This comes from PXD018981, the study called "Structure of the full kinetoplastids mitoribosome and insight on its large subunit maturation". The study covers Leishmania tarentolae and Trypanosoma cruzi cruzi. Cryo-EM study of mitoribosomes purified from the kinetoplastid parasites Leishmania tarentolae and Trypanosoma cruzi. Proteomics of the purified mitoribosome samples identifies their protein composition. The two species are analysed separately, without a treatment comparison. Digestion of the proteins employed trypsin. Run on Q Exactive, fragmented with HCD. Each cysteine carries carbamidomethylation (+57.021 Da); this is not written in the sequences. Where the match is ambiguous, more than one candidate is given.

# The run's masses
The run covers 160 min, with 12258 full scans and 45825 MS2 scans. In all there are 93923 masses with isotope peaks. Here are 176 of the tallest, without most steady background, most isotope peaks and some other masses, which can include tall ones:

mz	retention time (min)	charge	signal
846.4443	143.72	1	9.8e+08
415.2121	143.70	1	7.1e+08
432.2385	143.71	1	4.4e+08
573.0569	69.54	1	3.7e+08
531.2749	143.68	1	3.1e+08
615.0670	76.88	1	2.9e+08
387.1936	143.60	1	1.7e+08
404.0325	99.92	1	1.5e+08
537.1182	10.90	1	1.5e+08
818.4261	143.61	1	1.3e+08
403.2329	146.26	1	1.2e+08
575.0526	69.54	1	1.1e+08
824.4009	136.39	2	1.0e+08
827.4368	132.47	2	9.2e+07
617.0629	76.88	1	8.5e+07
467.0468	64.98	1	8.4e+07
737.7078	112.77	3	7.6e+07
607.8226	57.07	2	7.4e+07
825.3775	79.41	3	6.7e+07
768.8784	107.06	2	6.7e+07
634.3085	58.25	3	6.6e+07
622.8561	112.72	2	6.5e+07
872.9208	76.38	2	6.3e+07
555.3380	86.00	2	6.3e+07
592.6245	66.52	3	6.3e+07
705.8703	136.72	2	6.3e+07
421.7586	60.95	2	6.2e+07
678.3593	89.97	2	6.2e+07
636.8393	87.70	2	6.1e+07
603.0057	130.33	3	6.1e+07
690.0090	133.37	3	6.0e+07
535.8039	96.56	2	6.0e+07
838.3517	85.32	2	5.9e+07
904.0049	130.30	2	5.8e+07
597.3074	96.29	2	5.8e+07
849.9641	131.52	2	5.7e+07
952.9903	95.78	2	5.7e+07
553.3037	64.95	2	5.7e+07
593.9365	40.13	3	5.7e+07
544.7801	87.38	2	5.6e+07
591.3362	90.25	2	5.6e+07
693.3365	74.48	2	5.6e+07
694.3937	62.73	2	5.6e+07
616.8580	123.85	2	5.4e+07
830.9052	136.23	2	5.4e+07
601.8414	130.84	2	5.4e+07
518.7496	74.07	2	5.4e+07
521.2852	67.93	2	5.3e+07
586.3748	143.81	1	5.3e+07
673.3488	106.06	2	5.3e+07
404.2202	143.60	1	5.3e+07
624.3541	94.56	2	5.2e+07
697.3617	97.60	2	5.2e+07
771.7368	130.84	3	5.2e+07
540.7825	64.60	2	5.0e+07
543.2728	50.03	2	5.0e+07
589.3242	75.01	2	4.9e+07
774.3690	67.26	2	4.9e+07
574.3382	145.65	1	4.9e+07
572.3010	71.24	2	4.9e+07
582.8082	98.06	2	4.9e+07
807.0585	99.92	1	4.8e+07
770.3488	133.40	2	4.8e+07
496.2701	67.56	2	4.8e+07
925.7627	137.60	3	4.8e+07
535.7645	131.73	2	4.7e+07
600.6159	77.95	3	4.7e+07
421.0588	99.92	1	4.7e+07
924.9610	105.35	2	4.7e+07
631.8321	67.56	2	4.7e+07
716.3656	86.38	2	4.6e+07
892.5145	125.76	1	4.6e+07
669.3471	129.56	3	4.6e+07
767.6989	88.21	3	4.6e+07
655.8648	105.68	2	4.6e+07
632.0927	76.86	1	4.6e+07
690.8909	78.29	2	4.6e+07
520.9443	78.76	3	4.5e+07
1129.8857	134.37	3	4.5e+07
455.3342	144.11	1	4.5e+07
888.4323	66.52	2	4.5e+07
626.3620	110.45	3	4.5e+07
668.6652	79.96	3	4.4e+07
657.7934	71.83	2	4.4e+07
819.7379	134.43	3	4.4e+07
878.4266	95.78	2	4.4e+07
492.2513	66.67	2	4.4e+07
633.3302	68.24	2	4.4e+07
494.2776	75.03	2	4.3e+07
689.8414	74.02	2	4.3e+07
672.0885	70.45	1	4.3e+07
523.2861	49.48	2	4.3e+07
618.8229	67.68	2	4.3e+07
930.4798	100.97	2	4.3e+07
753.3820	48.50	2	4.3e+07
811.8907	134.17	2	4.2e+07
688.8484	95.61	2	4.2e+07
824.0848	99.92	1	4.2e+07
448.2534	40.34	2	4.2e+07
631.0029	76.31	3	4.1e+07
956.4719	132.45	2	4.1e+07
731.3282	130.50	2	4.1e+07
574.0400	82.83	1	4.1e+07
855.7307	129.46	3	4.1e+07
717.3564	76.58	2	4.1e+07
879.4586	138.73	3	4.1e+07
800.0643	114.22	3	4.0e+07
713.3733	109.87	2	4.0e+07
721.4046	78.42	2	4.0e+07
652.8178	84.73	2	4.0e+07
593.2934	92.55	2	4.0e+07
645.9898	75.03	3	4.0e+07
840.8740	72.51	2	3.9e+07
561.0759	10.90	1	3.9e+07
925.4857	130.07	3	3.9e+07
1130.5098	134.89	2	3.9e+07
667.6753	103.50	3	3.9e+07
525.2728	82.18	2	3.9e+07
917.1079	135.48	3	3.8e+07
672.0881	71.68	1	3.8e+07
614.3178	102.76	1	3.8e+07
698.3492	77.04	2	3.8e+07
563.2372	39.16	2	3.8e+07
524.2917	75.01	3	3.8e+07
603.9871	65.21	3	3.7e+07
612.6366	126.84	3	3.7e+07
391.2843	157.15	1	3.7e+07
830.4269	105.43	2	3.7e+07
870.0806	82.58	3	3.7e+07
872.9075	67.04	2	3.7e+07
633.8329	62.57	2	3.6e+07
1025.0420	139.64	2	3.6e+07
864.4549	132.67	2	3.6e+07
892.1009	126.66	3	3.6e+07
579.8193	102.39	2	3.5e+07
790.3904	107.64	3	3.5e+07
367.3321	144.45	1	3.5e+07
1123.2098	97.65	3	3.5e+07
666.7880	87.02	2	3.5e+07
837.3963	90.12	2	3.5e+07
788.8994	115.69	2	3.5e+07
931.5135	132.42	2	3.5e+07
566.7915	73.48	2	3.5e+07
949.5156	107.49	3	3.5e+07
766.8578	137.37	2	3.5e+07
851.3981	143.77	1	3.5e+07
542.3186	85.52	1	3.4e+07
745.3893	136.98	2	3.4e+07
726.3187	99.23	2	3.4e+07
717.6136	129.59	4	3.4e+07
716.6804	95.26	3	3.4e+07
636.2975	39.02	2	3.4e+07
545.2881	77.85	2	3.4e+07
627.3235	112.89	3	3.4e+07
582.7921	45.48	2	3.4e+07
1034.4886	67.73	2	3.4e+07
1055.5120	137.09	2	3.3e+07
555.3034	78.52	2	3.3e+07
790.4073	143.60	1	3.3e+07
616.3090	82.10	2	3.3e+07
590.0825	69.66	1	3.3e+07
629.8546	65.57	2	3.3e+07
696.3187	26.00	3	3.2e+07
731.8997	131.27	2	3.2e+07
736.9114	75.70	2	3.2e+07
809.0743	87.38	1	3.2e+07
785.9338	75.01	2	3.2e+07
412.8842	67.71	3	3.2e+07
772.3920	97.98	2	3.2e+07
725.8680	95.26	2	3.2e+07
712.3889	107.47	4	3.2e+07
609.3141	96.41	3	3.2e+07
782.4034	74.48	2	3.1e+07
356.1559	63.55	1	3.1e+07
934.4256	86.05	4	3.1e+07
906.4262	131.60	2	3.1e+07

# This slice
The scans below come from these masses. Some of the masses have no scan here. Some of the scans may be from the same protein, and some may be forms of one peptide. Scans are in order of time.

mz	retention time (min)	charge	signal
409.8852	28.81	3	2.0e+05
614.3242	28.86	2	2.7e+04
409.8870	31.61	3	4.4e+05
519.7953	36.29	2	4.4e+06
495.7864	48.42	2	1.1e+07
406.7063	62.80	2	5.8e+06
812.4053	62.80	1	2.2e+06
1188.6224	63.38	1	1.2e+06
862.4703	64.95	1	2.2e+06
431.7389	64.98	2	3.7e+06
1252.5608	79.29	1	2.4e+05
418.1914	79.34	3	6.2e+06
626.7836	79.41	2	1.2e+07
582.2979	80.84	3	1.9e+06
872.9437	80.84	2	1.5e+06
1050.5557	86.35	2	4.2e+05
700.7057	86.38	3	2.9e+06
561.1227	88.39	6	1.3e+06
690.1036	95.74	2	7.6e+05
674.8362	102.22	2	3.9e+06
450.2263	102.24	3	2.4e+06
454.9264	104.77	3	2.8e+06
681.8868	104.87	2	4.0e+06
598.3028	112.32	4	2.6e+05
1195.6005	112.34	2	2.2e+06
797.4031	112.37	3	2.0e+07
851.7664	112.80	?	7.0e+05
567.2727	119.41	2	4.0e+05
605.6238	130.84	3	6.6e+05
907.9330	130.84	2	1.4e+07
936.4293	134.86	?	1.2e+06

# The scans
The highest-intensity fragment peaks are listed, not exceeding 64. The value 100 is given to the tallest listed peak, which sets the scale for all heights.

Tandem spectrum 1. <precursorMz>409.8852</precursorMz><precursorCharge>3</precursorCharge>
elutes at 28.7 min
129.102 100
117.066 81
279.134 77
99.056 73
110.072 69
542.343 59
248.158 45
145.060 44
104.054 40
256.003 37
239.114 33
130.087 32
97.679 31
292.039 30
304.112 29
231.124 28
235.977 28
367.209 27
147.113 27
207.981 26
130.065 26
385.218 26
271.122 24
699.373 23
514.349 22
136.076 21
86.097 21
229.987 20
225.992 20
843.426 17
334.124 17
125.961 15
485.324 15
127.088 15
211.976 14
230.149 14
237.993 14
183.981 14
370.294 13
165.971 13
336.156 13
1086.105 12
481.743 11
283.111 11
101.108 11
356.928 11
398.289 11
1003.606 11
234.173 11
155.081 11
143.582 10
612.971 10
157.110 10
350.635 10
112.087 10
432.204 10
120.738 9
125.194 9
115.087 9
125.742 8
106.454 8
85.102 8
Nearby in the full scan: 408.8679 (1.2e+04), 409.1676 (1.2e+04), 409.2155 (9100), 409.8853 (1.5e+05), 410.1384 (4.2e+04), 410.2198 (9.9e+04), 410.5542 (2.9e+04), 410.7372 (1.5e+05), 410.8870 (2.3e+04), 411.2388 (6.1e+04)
Explained peaks:
- imm. K, 101.108
- imm. M, 104.054
- imm. H, 110.072
- imm. R-NH3, 112.087
- a2+, 117.066
- y1-H2O+, 129.102
- y1-NH3+, 130.087
- b2+, 145.060
- y1+, 147.113
- y2-H2O+, 230.149
- y2+, 248.158
- y3-H2O+, 367.209
- y3+, 385.218
- b4+, 432.204
- b8-H2O++, 481.743
- b7+, 843.426
Proposed sequence: GSMRPWKHTK (prob. 0.99)

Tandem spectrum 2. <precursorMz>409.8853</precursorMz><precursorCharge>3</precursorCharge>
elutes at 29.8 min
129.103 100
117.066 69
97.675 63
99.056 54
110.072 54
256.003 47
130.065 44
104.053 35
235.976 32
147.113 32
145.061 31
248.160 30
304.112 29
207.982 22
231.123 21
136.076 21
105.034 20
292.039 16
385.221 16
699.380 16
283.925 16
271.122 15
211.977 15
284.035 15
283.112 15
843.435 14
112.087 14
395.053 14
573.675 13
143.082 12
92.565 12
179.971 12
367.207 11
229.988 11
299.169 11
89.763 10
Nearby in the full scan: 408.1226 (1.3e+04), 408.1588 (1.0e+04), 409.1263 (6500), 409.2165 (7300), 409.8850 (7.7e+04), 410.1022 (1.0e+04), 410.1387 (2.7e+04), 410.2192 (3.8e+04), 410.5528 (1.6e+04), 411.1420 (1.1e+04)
Same precursor as scan 1. The peaks in common include that scan's b2+, b7+, y1+, y2+ and y3+.
Explained peaks:
- imm. M, 104.053
- imm. H, 110.072
- imm. R-NH3, 112.087
- a2+, 117.066
- y1-H2O+, 129.103
- b2+, 145.061
- y1+, 147.113
- y2+, 248.160
- y3-H2O+, 367.207
- y3+, 385.221
- b7+, 843.435
Proposed sequence: GSMRPWKHTK (prob. 0.99)

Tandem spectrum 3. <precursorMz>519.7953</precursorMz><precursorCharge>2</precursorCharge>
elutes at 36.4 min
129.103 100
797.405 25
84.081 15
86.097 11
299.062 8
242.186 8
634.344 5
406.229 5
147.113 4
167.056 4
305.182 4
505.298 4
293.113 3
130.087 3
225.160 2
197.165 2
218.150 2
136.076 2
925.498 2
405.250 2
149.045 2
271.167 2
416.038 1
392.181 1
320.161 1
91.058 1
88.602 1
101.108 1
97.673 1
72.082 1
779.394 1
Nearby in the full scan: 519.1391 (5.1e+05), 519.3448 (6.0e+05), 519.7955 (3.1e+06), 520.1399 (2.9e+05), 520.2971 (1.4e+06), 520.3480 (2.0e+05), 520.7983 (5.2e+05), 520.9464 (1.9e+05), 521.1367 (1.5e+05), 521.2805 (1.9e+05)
Explained peaks:
- imm. V, 72.082
- imm. K-NH3, 84.081
- imm. L/I, 86.097
- imm. K, 101.108
- y1-H2O+, 129.103
- y1-NH3+, 130.087
- imm. Y, 136.076
- y1+, 147.113
- y2+, 218.150
- b2-NH3+, 225.160
- b2+, 242.186
- y3+, 305.182
- YEV internal, 392.181
- b3+, 405.250
- y4+, 406.229
- y5+, 505.298
- y6+, 634.344
- y7-H2O+, 779.394
- y7+, 797.405
- y8+, 925.498
Proposed sequence: LKYEVTSAK (prob. 0.99)

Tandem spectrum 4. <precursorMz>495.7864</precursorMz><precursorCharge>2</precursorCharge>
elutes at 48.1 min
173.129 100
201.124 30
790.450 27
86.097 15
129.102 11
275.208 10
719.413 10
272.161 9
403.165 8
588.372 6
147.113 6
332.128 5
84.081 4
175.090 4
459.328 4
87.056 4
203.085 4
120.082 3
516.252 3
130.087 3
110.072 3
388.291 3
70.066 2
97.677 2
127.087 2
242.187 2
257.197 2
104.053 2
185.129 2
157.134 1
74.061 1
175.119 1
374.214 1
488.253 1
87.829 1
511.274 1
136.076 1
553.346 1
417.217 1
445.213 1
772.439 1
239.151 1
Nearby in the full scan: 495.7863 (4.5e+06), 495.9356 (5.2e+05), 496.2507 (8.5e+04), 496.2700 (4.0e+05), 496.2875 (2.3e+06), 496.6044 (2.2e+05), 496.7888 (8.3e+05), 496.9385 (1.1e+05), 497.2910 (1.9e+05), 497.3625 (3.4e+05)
Explained peaks:
- imm. K-NH3, 84.081
- imm. L/I, 86.097
- imm. M, 104.053
- y1-H2O+, 129.102
- y1-NH3+, 130.087
- y1+, 147.113
- LA-CO internal, 157.134
- a2+, 173.129
- AM-CO internal, 175.090
- LA internal, 185.129
- b2+, 201.124
- AM internal, 203.085
- IK internal, 242.187
- y2-H2O+, 257.197
- b3+, 272.161
- y2+, 275.208
- AME internal, 332.128
- y3+, 388.291
- AMEA internal, 403.165
- LAME internal, 445.213
- y4+, 459.328
- y5+, 588.372
- y6+, 719.413
- y7-H2O+, 772.439
- y7+, 790.450
Proposed sequence: SLAMEAIKK (prob. 0.99)

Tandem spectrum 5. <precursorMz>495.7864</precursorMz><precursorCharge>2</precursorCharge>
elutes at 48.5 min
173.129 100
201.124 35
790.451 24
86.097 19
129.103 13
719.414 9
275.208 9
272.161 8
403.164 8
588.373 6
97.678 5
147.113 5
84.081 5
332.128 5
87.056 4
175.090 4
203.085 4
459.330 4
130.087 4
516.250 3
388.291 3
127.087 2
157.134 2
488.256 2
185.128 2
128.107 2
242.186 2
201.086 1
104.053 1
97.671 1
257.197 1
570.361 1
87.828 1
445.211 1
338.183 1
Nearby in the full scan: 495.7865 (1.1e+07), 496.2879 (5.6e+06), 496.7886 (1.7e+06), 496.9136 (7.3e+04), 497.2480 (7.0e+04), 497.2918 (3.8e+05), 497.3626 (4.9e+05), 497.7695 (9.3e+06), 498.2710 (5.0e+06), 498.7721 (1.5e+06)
Same precursor as scan 4 and at about the same time. Recurring here: scan 4's b3+, y1+, y2+, y3+, y4+, y5+, y6+ and y7+.
Explained peaks:
- imm. K-NH3, 84.081
- imm. L/I, 86.097
- imm. M, 104.053
- y1-H2O+, 129.103
- y1-NH3+, 130.087
- y1+, 147.113
- LA-CO internal, 157.134
- a2+, 173.129
- AM-CO internal, 175.090
- LA internal, 185.128
- EA internal, 201.086
- b2+, 201.124
- AM internal, 203.085
- IK internal, 242.186
- y2-H2O+, 257.197
- b3+, 272.161
- y2+, 275.208
- AME internal, 332.128
- y3+, 388.291
- AMEA internal, 403.164
- LAME internal, 445.211
- y4+, 459.330
- y5-H2O+, 570.361
- y5+, 588.373
- y6+, 719.414
- y7+, 790.451
Proposed sequence: SLAMEAIKK (prob. 0.99)

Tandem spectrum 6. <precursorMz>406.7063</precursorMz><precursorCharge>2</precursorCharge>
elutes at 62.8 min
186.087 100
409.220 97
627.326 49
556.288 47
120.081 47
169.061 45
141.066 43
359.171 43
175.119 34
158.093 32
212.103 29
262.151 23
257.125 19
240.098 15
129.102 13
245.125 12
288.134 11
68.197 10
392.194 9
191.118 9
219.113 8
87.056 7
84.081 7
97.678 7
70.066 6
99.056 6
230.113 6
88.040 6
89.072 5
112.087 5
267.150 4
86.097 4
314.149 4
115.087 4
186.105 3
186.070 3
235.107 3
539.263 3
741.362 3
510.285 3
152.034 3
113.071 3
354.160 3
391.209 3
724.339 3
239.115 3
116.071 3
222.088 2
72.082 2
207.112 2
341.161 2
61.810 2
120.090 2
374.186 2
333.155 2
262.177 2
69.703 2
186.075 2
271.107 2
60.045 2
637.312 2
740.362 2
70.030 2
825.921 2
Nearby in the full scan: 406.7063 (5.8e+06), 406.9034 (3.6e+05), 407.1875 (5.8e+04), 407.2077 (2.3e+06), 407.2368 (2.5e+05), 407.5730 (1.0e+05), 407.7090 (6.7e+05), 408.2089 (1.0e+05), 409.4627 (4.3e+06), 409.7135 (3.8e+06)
Explained peaks:
- imm. S, 60.045
- imm. N, 87.056
- imm. R-NH3, 112.087
- imm. F, 120.081
- a2+, 158.093
- b2-NH3+, 169.061
- y1+, 175.119
- b2+, 186.087
- AF-CO internal, 191.118
- FS-CO internal, 207.112
- AF internal, 219.113
- FS internal, 235.107
- b3-H2O+, 239.115
- b3-NH3+, 240.098
- y2-NH3+, 245.125
- b3+, 257.125
- y2+, 262.151
- NAF internal, 333.155
- y3-H2O+, 391.209
- y3-NH3+, 392.194
- y3+, 409.220
- y4-NH3+, 539.263
- y4+, 556.288
- y5+, 627.326
- y6-NH3+, 724.339
- y6+, 741.362
Proposed sequence: ANAFFSR (prob. 0.99)

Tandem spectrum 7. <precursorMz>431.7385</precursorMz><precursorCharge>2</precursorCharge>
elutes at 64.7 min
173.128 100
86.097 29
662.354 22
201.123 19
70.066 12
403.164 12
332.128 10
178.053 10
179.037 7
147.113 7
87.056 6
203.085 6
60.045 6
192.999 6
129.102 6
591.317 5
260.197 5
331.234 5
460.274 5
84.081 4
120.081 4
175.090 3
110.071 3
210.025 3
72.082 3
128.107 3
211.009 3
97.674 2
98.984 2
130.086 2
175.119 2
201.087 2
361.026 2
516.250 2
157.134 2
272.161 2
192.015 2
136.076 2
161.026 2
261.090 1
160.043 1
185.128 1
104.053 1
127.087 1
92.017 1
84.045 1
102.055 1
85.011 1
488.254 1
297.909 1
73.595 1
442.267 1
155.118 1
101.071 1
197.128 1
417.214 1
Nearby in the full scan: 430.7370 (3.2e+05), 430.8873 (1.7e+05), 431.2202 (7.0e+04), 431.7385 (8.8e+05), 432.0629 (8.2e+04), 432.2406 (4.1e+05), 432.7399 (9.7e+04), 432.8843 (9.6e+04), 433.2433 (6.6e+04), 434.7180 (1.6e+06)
Compared with scan 4, this peptide measures about 128.10 Da lighter. Shared peaks include scan 4's b2+, b3+ and y1+. Moved by the same mass: scan 4's y3+ to 260.197 (y2+ here), y4+ to 331.234 (y3+ here), y5+ to 460.274 (y4+ here), y6+ to 591.317 (y5+ here), y7+ to 662.354 (y6+ here).
Explained peaks:
- a1+, 60.045
- imm. E-H2O, 84.045
- imm. K-NH3, 84.081
- imm. L/I, 86.097
- imm. E, 102.055
- imm. M, 104.053
- y1-H2O+, 129.102
- y1-NH3+, 130.086
- y1+, 147.113
- LA-CO internal, 157.134
- a2+, 173.128
- AM-CO internal, 175.090
- LA internal, 185.128
- EA internal, 201.087
- b2+, 201.123
- AM internal, 203.085
- y2+, 260.197
- ME internal, 261.090
- b3+, 272.161
- y3+, 331.234
- AME internal, 332.128
- AMEA internal, 403.164
- y4-H2O+, 442.267
- y4+, 460.274
- y5+, 591.317
- y6+, 662.354
Proposed sequence: SLAMEAIK (prob. 0.99)

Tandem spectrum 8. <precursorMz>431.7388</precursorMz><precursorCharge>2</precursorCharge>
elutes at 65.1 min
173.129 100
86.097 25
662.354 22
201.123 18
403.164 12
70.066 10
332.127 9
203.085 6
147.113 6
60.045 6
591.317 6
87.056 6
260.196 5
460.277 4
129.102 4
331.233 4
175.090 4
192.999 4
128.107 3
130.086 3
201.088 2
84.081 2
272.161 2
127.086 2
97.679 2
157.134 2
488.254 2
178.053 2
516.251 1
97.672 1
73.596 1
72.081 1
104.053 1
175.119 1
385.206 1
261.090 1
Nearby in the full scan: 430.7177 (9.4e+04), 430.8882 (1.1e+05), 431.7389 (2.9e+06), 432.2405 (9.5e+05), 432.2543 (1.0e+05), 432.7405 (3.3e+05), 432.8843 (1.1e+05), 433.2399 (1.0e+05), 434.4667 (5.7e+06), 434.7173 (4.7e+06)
Same precursor as scan 7 and at about the same time. Shared peaks include that scan's b2+, b3+, y1+, y2+, y3+, y4+, y5+ and y6+.
Explained peaks:
- a1+, 60.045
- imm. K-NH3, 84.081
- imm. L/I, 86.097
- imm. M, 104.053
- y1-H2O+, 129.102
- y1-NH3+, 130.086
- y1+, 147.113
- a2+, 173.129
- AM-CO internal, 175.090
- EA internal, 201.088
- b2+, 201.123
- AM internal, 203.085
- y2+, 260.196
- ME internal, 261.090
- b3+, 272.161
- y3+, 331.233
- AME internal, 332.127
- AMEA internal, 403.164
- y4+, 460.277
- y5+, 591.317
- y6+, 662.354
Proposed sequence: SLAMEAIK (prob. 0.99)

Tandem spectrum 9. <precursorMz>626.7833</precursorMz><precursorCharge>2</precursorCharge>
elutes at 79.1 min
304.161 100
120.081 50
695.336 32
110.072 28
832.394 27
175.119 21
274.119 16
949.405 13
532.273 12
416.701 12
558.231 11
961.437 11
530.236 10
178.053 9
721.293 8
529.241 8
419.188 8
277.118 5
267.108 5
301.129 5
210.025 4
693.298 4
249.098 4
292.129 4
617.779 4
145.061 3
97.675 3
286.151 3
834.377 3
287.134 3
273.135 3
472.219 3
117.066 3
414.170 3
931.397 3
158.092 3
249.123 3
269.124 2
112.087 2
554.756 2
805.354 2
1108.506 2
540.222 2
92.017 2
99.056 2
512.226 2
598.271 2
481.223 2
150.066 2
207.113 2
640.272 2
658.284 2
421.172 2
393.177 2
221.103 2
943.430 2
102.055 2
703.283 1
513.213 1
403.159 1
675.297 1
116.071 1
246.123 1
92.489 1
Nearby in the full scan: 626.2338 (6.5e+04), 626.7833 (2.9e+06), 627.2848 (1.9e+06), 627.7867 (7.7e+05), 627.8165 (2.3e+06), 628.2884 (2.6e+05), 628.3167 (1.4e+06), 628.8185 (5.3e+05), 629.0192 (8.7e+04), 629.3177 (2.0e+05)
Explained peaks:
- imm. E, 102.055
- imm. H, 110.072
- imm. R-NH3, 112.087
- a2+, 117.066
- imm. F, 120.081
- b2+, 145.061
- y1-NH3+, 158.092
- y1+, 175.119
- EH-H2O internal, 249.098
- FE-CO internal, 249.123
- EH internal, 267.108
- HY-CO internal, 273.135
- b3-H2O+, 274.119
- FE internal, 277.118
- y2-H2O+, 286.151
- y2-NH3+, 287.134
- b3+, 292.129
- HY internal, 301.129
- y2+, 304.161
- a4+, 393.177
- b4-H2O+, 403.159
- y6++, 416.701
- y3+, 419.188
- b4+, 421.172
- y7-H2O++, 472.219
- y7++, 481.223
- HYLD internal, 529.241
- a5+, 530.236
- y4+, 532.273
- b5-H2O+, 540.222
- y8++, 554.756
- b5+, 558.231
- y9++, 598.271
- precursor-H2O++, 617.779
- a6+, 693.298
- y5+, 695.336
- b6-H2O+, 703.283
- b6+, 721.293
- y6+, 832.394
- b7+, 834.377
- b8-H2O+, 931.397
- y7-H2O+, 943.430
- b8+, 949.405
- y7+, 961.437
- y8+, 1108.506
Proposed sequence: GSFEHYLDER (prob. 0.99)

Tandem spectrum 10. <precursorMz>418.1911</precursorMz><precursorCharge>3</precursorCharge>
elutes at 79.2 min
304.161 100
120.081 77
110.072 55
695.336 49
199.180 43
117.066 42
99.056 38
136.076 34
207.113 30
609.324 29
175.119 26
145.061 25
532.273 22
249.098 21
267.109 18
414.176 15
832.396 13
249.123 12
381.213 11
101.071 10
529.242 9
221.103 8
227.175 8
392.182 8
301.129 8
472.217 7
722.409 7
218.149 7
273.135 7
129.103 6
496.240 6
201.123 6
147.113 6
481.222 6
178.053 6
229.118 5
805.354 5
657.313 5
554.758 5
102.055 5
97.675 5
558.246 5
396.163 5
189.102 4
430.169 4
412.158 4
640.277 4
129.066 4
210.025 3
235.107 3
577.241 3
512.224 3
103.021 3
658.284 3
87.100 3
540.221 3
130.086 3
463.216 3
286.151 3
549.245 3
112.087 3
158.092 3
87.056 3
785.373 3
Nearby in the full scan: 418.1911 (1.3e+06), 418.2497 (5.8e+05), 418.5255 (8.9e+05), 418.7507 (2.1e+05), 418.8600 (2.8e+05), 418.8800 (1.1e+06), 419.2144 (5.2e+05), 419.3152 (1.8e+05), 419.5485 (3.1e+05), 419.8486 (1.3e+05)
Same neutral mass as scan 9, at another charge and at about the same time. Shared peaks include that scan's b2+, y1+, y2+, y4+, y5+, y6+, y7++ and y8++.
Explained peaks:
- imm. E, 102.055
- imm. H, 110.072
- imm. R-NH3, 112.087
- a2+, 117.066
- imm. F, 120.081
- imm. Y, 136.076
- b2+, 145.061
- y1-NH3+, 158.092
- y1+, 175.119
- LD-CO internal, 201.123
- SF-CO internal, 207.113
- LD internal, 229.118
- SF internal, 235.107
- EH-H2O internal, 249.098
- EH internal, 267.109
- HY-CO internal, 273.135
- y2-H2O+, 286.151
- HY internal, 301.129
- y2+, 304.161
- YLD internal, 392.182
- FEH-H2O internal, 396.163
- EHY-H2O internal, 412.158
- FEH internal, 414.176
- EHY internal, 430.169
- y7-H2O++, 472.217
- y7++, 481.222
- HYLD internal, 529.242
- y4+, 532.273
- b5-H2O+, 540.221
- y8++, 554.758
- FEHY internal, 577.241
- y5+, 695.336
- y6+, 832.396
Proposed sequence: GSFEHYLDER (prob. 0.99)

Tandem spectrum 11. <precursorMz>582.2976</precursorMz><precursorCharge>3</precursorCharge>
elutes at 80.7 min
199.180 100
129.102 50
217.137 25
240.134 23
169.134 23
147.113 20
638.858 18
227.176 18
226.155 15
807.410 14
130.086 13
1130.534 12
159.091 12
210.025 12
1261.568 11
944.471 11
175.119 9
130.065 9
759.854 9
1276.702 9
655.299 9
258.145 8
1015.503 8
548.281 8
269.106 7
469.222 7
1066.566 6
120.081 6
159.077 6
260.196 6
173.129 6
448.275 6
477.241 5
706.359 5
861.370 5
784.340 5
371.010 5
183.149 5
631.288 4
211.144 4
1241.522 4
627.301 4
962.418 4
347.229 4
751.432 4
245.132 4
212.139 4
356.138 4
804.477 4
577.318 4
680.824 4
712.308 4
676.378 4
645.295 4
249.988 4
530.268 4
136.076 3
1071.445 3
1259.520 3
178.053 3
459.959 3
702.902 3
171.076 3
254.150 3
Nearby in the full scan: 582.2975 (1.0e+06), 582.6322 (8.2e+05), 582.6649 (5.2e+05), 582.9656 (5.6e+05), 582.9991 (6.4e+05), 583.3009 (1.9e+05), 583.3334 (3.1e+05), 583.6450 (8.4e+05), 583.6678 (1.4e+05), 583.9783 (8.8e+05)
Explained peaks:
- y1-H2O+, 129.102
- y1-NH3+, 130.086
- y1+, 147.113
- GT internal, 159.077
- a2+, 199.180
- b2+, 227.176
- GTV-H2O internal, 240.134
- GTV internal, 258.145
- y2+, 260.196
- y3+, 347.229
- y4+, 448.275
- y5+, 577.318
- y11++, 631.288
- y12++, 680.824
- y6+, 706.359
- y14++, 759.854
- y7+, 807.410
- y8+, 944.471
- y9+, 1015.503
- y10+, 1130.534
- y11+, 1261.568
Proposed sequence: LIGTVMDAHTEETSIK (prob. 0.99)
Another precursor seems to contribute: IMPKPIFDKEKLMR (3+), giving y1+ 175.119, b2+ 245.132, y5+ 676.378, y6+ 804.477, y8+ 1066.566, y10+ 1276.702

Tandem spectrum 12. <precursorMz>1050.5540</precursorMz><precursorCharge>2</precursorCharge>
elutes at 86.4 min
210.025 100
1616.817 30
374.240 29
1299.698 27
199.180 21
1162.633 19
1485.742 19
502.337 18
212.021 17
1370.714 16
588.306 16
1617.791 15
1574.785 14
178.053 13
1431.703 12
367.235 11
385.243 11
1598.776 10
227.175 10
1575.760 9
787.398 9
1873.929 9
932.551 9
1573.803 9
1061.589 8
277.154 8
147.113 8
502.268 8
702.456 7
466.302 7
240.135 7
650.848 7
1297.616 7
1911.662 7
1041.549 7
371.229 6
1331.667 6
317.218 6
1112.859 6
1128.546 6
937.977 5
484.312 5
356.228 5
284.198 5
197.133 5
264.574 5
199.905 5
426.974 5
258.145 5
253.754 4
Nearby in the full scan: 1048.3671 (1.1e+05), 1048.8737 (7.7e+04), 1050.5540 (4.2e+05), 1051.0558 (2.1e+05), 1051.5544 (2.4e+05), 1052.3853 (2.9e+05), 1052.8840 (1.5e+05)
Compared with scan 11, the neutral mass is about 355.22 Da heavier. Shared peaks include that scan's b2+ and y1+. Moved by the same mass: that scan's y3+ to 702.456 (y7+ here), y5+ to 932.551 (y9+ here), y6+ to 1061.589 (y10+ here), y7+ to 1162.633 (y11+ here), y8+ to 1299.698 (y12+ here).
Explained peaks:
- y1+, 147.113
- a2+, 199.180
- b2+, 227.175
- GTV-H2O internal, 240.135
- GTV internal, 258.145
- b3+, 284.198
- y3+, 317.218
- y4-H2O+, 356.228
- b4-H2O+, 367.235
- IGTV internal, 371.229
- y4+, 374.240
- b4+, 385.243
- b5-H2O+, 466.302
- b5+, 484.312
- y5+, 502.337
- y7+, 702.456
- y9+, 932.551
- precursor-H2O++, 1041.549
- y10+, 1061.589
- y11+, 1162.633
- b12+, 1297.616
- y12+, 1299.698
- y13+, 1370.714
- y14+, 1485.742
- b15+, 1598.776
- y15+, 1616.817
- y18+, 1873.929
Proposed sequence: LIGTVMDAHTEETSIKGGLK (prob. 0.99)

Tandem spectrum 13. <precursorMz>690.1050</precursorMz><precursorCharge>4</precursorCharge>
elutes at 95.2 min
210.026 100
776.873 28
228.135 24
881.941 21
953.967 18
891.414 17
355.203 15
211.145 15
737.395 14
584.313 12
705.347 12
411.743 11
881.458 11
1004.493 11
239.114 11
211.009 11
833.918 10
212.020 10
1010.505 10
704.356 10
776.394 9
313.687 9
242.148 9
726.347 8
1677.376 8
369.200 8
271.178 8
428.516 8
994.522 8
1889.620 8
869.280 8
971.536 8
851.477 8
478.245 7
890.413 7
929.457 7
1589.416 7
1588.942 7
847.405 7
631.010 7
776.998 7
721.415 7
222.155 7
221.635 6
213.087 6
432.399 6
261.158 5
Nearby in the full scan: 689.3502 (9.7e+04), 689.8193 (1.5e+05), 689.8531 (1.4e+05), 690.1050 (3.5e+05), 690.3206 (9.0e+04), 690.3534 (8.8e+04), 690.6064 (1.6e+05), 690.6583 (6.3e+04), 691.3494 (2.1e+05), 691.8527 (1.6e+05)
Explained peaks:
- b2+, 239.114
- b6++, 369.200
- b4-H2O+, 478.245
- y6-NH3+, 721.415
- y11++, 726.347
- b6+, 737.395
- y12++, 776.873
- y14++, 881.941
- y16++, 953.967
- b9+, 994.522
- y17++, 1010.505
Proposed sequence: HTKEQIIGSPITCNFEYNPRPVR picked at isotope +1 (prob. 0.90)

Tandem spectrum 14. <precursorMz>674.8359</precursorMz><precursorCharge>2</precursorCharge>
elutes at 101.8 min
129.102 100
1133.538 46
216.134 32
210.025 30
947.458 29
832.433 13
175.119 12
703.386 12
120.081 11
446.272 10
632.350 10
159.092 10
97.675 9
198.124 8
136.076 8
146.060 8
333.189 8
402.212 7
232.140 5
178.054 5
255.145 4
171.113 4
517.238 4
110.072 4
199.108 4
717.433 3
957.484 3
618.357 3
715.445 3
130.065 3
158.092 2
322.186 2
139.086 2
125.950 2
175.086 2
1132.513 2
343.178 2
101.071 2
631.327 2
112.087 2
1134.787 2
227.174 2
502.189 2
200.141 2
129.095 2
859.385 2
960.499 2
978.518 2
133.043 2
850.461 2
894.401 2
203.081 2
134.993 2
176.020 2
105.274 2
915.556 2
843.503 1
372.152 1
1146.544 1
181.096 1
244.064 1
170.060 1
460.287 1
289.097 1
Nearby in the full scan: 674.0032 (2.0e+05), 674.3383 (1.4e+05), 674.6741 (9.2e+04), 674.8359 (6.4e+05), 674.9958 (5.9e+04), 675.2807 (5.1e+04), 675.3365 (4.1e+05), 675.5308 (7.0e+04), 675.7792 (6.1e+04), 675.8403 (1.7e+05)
Explained peaks:
- imm. R-NH3, 112.087
- y1-NH3+, 158.092
- imm. W, 159.092
- y1+, 175.119
- b2-H2O+, 198.124
- b2-NH3+, 199.108
- b2+, 216.134
- y2+, 232.140
- y3+, 333.189
- b3+, 402.212
- y4+, 446.272
- WDEA internal, 502.189
- b4+, 517.238
- y10++, 631.327
- y5+, 632.350
- y6+, 703.386
- y7+, 832.433
- y8+, 947.458
- y9+, 1133.538
Proposed sequence: SKWDEAWLTGR (prob. 0.99)

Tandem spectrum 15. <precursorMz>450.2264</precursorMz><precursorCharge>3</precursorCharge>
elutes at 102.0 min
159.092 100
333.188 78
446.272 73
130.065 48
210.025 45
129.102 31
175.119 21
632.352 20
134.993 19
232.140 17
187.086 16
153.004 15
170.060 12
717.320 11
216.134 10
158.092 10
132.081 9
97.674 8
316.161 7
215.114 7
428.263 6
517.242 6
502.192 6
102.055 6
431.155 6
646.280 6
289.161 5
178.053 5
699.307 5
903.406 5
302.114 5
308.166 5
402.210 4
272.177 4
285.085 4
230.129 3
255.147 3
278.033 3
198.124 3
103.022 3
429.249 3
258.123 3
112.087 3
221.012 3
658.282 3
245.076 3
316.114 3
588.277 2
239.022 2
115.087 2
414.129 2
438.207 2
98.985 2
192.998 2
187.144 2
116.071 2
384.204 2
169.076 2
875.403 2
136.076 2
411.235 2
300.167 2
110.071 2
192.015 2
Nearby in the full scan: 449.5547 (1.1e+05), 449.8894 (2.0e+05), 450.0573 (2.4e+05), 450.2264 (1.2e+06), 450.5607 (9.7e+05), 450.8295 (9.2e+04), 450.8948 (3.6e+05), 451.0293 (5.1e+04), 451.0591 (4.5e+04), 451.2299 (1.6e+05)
Same neutral mass as scan 14, in a different charge state and at about the same time. Recurring here: scan 14's b2+, b3+, b4+, y1+, y2+, y3+, y4+ and y5+.
Explained peaks:
- imm. E, 102.055
- imm. R-NH3, 112.087
- y1-NH3+, 158.092
- imm. W, 159.092
- y1+, 175.119
- b2-H2O+, 198.124
- y2-NH3+, 215.114
- b2+, 216.134
- AW-CO internal, 230.129
- y2+, 232.140
- DE internal, 245.076
- AW internal, 258.123
- WD internal, 302.114
- y5-NH3++, 308.166
- DEA internal, 316.114
- y3-NH3+, 316.161
- y3+, 333.188
- b3-H2O+, 384.204
- b3+, 402.210
- y4-H2O+, 428.263
- y4-NH3+, 429.249
- WDE internal, 431.155
- y4+, 446.272
- WDEA internal, 502.192
- b4+, 517.242
- y5+, 632.352
- b5+, 646.280
- b6-H2O+, 699.307
- b6+, 717.320
- a7+, 875.403
- b7+, 903.406
Proposed sequence: SKWDEAWLTGR (prob. 0.98)

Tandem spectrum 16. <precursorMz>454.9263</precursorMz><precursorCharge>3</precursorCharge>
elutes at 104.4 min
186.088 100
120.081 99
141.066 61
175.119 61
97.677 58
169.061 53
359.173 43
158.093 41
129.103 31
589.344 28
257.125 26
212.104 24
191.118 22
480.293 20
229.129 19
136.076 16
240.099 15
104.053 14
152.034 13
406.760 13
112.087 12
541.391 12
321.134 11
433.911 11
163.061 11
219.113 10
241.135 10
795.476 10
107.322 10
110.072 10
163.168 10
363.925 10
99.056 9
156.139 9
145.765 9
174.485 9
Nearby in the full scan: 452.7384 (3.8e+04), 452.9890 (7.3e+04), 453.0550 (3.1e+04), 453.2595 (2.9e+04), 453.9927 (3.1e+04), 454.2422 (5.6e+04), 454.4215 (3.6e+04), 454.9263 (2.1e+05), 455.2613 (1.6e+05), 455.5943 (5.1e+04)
Compared with scan 6, the neutral mass is about 550.36 Da heavier. Shared peaks include that scan's b2+, b3+ and y1+.
Explained peaks:
- imm. R-NH3, 112.087
- imm. F, 120.081
- a2+, 158.093
- b2-NH3+, 169.061
- y1+, 175.119
- b2+, 186.088
- AF-CO internal, 191.118
- AF internal, 219.113
- a3+, 229.129
- b3-NH3+, 240.099
- b3+, 257.125
- y7++, 406.760
- y8++, 480.293
- y10++, 589.344
Proposed sequence: ANAFFSRLPIAR (prob. 0.90)

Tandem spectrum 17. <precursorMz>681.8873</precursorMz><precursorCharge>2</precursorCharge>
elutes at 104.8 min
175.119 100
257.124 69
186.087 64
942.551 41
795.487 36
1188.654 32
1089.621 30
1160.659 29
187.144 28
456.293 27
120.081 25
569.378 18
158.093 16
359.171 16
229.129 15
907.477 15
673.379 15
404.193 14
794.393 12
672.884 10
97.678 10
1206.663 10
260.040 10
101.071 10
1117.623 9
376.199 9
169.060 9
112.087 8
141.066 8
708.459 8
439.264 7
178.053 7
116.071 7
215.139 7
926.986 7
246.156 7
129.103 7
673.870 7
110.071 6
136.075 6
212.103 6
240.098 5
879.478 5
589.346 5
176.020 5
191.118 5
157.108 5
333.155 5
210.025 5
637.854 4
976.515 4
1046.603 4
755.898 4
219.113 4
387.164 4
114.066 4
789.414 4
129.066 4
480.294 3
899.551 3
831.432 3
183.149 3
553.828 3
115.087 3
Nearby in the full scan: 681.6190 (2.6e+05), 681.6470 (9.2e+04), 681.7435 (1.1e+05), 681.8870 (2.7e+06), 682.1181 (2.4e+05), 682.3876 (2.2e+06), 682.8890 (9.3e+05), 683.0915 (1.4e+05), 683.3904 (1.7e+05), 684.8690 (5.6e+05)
Same neutral mass as scan 16, at another charge and at about the same time. The peaks in common include that scan's b2+, b3+, y1+, y8++ and y10++.
Explained peaks:
- imm. R-NH3, 112.087
- imm. F, 120.081
- y1-H2O+, 157.108
- a2+, 158.093
- b2-NH3+, 169.060
- y1+, 175.119
- b2+, 186.087
- AF-CO internal, 191.118
- AF internal, 219.113
- a3+, 229.129
- b3-NH3+, 240.098
- y2+, 246.156
- b3+, 257.124
- NAF internal, 333.155
- a4+, 376.199
- b4-NH3+, 387.164
- b4+, 404.193
- y4-NH3+, 439.264
- y4+, 456.293
- y8++, 480.294
- y9++, 553.828
- y5+, 569.378
- y10++, 589.346
- y11-NH3++, 637.854
- precursor-H2O++, 672.884
- precursor-NH3++, 673.379
- b7+, 794.393
- y7-NH3+, 795.487
- a8+, 879.478
- b8+, 907.477
- y8-NH3+, 942.551
- y9-NH3+, 1089.621
- b10+, 1117.623
- y10-NH3+, 1160.659
- b11+, 1188.654
Proposed sequence: ANAFFSRLPIAR (prob. 0.99)

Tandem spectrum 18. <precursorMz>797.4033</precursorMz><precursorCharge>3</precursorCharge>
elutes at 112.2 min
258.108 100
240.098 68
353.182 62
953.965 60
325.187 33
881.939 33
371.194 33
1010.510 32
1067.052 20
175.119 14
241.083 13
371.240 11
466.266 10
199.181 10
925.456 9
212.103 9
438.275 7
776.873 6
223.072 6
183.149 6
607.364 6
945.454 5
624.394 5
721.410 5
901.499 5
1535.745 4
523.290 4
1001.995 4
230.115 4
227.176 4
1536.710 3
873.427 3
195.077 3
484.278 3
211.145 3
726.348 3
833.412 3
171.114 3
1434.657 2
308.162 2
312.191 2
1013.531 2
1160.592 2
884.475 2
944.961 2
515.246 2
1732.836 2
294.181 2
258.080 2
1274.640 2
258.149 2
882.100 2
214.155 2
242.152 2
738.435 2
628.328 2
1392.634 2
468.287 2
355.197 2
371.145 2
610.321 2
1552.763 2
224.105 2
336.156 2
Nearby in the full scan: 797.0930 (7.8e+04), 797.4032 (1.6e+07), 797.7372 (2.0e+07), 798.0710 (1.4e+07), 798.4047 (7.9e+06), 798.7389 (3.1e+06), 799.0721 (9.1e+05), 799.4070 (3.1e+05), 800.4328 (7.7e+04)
Explained peaks:
- IG internal, 171.114
- y1+, 175.119
- PI-CO internal, 183.149
- II-CO internal, 199.181
- PI internal, 211.145
- NP internal, 212.103
- QI-CO internal, 214.155
- II internal, 227.176
- a2+, 230.115
- b2-H2O+, 240.098
- b2-NH3+, 241.083
- QI internal, 242.152
- b2+, 258.108
- PIT-H2O internal, 294.181
- PIT internal, 312.191
- b3-H2O+, 353.182
- IGSP internal, 355.197
- b3+, 371.194
- y3+, 371.240
- b4-H2O+, 466.266
- b4+, 484.278
- b5-H2O+, 523.290
- y5-NH3+, 607.364
- b6-H2O+, 610.321
- y5+, 624.394
- b6+, 628.328
- y6-NH3+, 721.410
- y11++, 726.348
- y6+, 738.435
- y12++, 776.873
- y13++, 833.412
- y14-NH3++, 873.427
- y14++, 881.939
- y7-NH3+, 884.475
- y7+, 901.499
- y15++, 925.456
- y16-H2O++, 944.961
- y16-NH3++, 945.454
- y16++, 953.965
- y17-NH3++, 1001.995
- y17++, 1010.510
- y18++, 1067.052
- y9-NH3+, 1160.592
- y10-NH3+, 1274.640
- y11-NH3+, 1434.657
Proposed sequence: EQIIGSPITCNFEYNPRPVR (prob. 0.99)

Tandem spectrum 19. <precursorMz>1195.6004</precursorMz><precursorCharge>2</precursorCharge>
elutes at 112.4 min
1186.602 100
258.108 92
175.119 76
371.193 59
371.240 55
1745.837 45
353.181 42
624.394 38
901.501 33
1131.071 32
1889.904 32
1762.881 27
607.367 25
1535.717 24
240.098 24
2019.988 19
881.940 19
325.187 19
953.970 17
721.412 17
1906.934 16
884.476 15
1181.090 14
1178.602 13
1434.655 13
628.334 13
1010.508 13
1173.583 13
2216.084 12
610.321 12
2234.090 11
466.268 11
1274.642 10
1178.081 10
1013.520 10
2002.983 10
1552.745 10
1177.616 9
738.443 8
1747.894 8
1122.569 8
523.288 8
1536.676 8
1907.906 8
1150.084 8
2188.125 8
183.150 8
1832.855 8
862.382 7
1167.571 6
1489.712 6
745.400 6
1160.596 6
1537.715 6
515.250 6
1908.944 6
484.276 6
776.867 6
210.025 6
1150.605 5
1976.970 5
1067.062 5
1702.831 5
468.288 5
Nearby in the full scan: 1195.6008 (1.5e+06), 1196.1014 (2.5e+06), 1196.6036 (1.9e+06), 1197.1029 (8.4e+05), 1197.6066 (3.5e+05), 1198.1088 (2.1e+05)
The same neutral mass as scan 18, in a different charge state and at about the same time. Shared peaks include that scan's y5+, y6+, y7+, y12++, y14++, y16++, y17++ and y18++.
Explained peaks:
- y1+, 175.119
- b2-H2O+, 240.098
- b2+, 258.108
- b3-H2O+, 353.181
- b3+, 371.193
- y3+, 371.240
- b4-H2O+, 466.268
- b4+, 484.276
- b5-H2O+, 523.288
- y5-NH3+, 607.367
- b6-H2O+, 610.321
- y5+, 624.394
- b6+, 628.334
- y6-NH3+, 721.412
- y6+, 738.443
- y12++, 776.867
- y14++, 881.940
- y7-NH3+, 884.476
- y7+, 901.501
- y16++, 953.970
- y17++, 1010.508
- y8-NH3+, 1013.520
- y18++, 1067.062
- y19-NH3++, 1122.569
- y19++, 1131.071
- y9-NH3+, 1160.596
- y9+, 1177.616
- precursor-H2O++, 1186.602
- y10-NH3+, 1274.642
- y11-NH3+, 1434.655
- b13+, 1489.712
- y12-NH3+, 1535.717
- y12+, 1552.745
- y14-NH3+, 1745.837
- y14+, 1762.881
- y15-NH3+, 1832.855
- y16-NH3+, 1889.904
- y16+, 1906.934
- y17-NH3+, 2002.983
- b17+, 2019.988
- b19+, 2216.084
Proposed sequence: EQIIGSPITCNFEYNPRPVR (prob. 0.99)

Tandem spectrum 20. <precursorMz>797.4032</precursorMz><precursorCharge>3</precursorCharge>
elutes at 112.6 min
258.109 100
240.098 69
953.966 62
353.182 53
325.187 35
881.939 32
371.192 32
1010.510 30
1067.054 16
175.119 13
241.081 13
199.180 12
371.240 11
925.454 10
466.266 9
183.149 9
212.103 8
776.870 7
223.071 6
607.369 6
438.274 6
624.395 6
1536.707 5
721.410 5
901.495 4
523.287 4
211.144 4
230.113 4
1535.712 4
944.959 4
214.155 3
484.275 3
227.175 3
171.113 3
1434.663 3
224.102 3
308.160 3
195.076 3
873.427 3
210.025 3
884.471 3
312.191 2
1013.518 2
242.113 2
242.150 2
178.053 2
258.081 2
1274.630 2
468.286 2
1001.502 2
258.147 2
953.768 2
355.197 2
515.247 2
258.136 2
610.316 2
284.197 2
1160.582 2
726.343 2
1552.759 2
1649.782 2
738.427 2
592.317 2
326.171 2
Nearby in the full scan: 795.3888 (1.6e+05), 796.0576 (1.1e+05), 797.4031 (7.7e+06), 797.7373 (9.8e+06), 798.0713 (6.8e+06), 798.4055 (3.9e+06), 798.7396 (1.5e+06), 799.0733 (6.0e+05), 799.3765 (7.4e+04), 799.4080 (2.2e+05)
The same precursor as scan 18 and at about the same time. Shared peaks include scan 18's y7+, y11++, y12++, y14++, y15++, y16++, y17++ and y18++.
Explained peaks:
- IG internal, 171.113
- y1+, 175.119
- PI-CO internal, 183.149
- II-CO internal, 199.180
- PI internal, 211.144
- NP internal, 212.103
- QI-CO internal, 214.155
- GSP-H2O internal, 224.102
- II internal, 227.175
- a2+, 230.113
- b2-H2O+, 240.098
- b2-NH3+, 241.081
- GSP internal, 242.113
- QI internal, 242.150
- b2+, 258.109
- IGS internal, 258.147
- IIG internal, 284.197
- PIT internal, 312.191
- b3-H2O+, 353.182
- IGSP internal, 355.197
- b3+, 371.192
- y3+, 371.240
- b4-H2O+, 466.266
- b4+, 484.275
- b5-H2O+, 523.287
- y5-NH3+, 607.369
- b6-H2O+, 610.316
- y5+, 624.395
- y6-NH3+, 721.410
- y11++, 726.343
- y6+, 738.427
- y12++, 776.870
- y14-NH3++, 873.427
- y14++, 881.939
- y7-NH3+, 884.471
- y7+, 901.495
- y15++, 925.454
- y16-H2O++, 944.959
- y16++, 953.966
- y17-H2O++, 1001.502
- y17++, 1010.510
- y8-NH3+, 1013.518
- y18++, 1067.054
- y9-NH3+, 1160.582
- y10-NH3+, 1274.630
- y11-NH3+, 1434.663
- y12-NH3+, 1535.712
- y12-NH3+ 13C, 1536.707
Proposed sequence: EQIIGSPITCNFEYNPRPVR (prob. 0.99)

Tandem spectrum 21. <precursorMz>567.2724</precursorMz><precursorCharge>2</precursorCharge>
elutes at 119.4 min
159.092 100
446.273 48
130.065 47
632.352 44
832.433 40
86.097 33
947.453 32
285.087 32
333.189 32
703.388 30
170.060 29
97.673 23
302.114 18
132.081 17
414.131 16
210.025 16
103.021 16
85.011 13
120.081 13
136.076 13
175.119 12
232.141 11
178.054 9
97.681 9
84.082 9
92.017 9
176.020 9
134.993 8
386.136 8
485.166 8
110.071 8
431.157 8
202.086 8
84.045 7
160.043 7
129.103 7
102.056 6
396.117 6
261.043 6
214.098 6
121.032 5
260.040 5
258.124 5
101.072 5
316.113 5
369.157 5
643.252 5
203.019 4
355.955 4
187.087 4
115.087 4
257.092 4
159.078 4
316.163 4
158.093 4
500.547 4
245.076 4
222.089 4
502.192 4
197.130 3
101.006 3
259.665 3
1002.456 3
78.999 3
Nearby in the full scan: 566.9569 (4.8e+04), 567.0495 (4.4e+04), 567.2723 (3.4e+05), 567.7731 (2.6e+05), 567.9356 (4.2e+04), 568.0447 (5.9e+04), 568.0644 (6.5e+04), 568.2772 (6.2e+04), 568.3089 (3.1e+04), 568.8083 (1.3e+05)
Relative to scan 14, the neutral mass is about 215.13 Da lighter. Recurring here: that scan's y1+, y2+, y3+, y4+, y5+, y6+, y7+ and y8+. Moved by the same mass: scan 14's b4+ to 302.114 (b2+ here).
Explained peaks:
- imm. E-H2O, 84.045
- imm. L/I, 86.097
- imm. E, 102.056
- y1-NH3+, 158.093
- TG internal, 159.078
- imm. W, 159.092
- y1+, 175.119
- y2+, 232.141
- DE internal, 245.076
- AW internal, 258.124
- b2+, 302.114
- DEA internal, 316.113
- y3-NH3+, 316.163
- y3+, 333.189
- b3+, 431.157
- y4+, 446.273
- b4+, 502.192
- y5+, 632.352
- y6+, 703.388
- y7+, 832.433
- y8+, 947.453
Proposed sequence: WDEAWLTGR (prob. 0.99)

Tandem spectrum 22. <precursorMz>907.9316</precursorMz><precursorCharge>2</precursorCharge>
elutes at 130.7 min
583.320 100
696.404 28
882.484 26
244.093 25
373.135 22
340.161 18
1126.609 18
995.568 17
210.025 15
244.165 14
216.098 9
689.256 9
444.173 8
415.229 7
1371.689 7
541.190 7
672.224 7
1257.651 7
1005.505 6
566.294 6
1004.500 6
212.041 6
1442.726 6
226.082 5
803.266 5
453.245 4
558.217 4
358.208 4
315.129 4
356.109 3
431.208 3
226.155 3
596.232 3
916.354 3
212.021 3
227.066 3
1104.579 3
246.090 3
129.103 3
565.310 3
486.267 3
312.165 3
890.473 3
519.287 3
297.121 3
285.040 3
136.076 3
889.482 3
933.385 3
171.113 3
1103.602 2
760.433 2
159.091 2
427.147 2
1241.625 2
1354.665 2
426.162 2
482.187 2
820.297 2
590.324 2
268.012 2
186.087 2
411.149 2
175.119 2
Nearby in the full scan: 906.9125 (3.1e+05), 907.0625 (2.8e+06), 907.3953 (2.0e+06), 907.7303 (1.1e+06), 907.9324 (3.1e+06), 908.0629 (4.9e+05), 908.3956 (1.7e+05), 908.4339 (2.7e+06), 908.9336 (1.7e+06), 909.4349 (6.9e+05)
Explained peaks:
- y1-H2O+, 129.103
- imm. W, 159.091
- AN internal, 186.087
- a2+, 216.098
- b2-H2O+, 226.082
- y2-H2O+, 226.155
- b2-NH3+, 227.066
- b2+, 244.093
- y2+, 244.165
- NM internal, 246.090
- EAN-H2O internal, 297.121
- EAN internal, 315.129
- PAGN internal, 340.161
- b3-NH3+, 356.109
- y3+, 358.208
- b3+, 373.135
- y4+, 415.229
- b4-H2O+, 426.162
- b4-NH3+, 427.147
- MLW internal, 431.208
- b4+, 444.173
- y5+, 486.267
- b5-NH3+, 541.190
- b5+, 558.217
- y6-NH3+, 566.294
- y6+, 583.320
- b6-NH3+, 672.224
- b6+, 689.256
- y7+, 696.404
- b7-NH3+, 803.266
- b7+, 820.297
- y8+, 882.484
- b8-NH3+, 916.354
- b8+, 933.385
- y9+, 995.568
- y10+, 1126.609
- y11+, 1257.651
- y12-NH3+, 1354.665
- y12+, 1371.689
- y13+, 1442.726
Proposed sequence: NEEANMMLWIPAGNPK (prob. 0.99)

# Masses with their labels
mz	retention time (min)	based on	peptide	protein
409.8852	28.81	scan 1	GSMRPWKHTK	Uncharacterized protein (A0A640KL05)
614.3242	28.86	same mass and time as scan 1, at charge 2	GSMRPWKHTK	Uncharacterized protein (A0A640KL05)
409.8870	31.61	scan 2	GSMRPWKHTK	Uncharacterized protein (A0A640KL05)
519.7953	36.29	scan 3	LKYEVTSAK	Uncharacterized protein (A0A640KL05)
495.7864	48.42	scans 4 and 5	SLAMEAIKK	Uncharacterized protein (A0A640KL05)
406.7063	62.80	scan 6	ANAFFSR	Uncharacterized protein (A0A640KL05)
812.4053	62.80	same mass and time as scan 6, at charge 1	ANAFFSR	Uncharacterized protein (A0A640KL05)
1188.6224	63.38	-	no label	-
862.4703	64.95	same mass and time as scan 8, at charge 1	SLAMEAIK	Uncharacterized protein (A0A640KL05)
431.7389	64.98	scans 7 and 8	SLAMEAIK	Uncharacterized protein (A0A640KL05)
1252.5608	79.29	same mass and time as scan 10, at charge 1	GSFEHYLDER	Uncharacterized protein (A0A640KL05)
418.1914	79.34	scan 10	GSFEHYLDER	Uncharacterized protein (A0A640KL05)
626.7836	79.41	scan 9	GSFEHYLDER	Uncharacterized protein (A0A640KL05)
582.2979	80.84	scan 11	LIGTVMDAHTEETSIK	Uncharacterized protein (A0A640KL05)
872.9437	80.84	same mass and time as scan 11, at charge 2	LIGTVMDAHTEETSIK	Uncharacterized protein (A0A640KL05)
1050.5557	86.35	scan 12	LIGTVMDAHTEETSIKGGLK	Uncharacterized protein (A0A640KL05)
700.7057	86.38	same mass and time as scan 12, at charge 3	LIGTVMDAHTEETSIKGGLK	Uncharacterized protein (A0A640KL05)
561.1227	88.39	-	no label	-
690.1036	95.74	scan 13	HTKEQIIGSPITCNFEYNPRPVR picked at isotope +1	Uncharacterized protein (A0A640KL05)
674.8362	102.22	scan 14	SKWDEAWLTGR	Uncharacterized protein (A0A640KL05)
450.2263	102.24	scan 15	SKWDEAWLTGR	Uncharacterized protein (A0A640KL05)
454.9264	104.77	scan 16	ANAFFSRLPIAR	Uncharacterized protein (A0A640KL05)
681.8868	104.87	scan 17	ANAFFSRLPIAR	Uncharacterized protein (A0A640KL05)
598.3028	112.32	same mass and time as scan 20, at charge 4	EQIIGSPITCNFEYNPRPVR	Uncharacterized protein (A0A640KL05)
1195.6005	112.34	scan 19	EQIIGSPITCNFEYNPRPVR	Uncharacterized protein (A0A640KL05)
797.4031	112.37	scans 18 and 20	EQIIGSPITCNFEYNPRPVR	Uncharacterized protein (A0A640KL05)
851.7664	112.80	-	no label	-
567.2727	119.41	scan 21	WDEAWLTGR	Uncharacterized protein (A0A640KL05)
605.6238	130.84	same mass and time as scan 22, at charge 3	NEEANMMLWIPAGNPK	Uncharacterized protein (A0A640KL05)
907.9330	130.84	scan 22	NEEANMMLWIPAGNPK	Uncharacterized protein (A0A640KL05)
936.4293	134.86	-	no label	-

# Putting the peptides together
- Scans 1, 2, 3, 4, 5, 6, 7, 8, 9, 10, 11, 12, 13, 14, 15, 16, 17, 18, 19, 20, 21 and 22: 14 peptides of Uncharacterized protein (LtaPh_2005800, A0A640KL05). These scans cover residues 17-28, 32-90 and 95-140 of its 144 residues.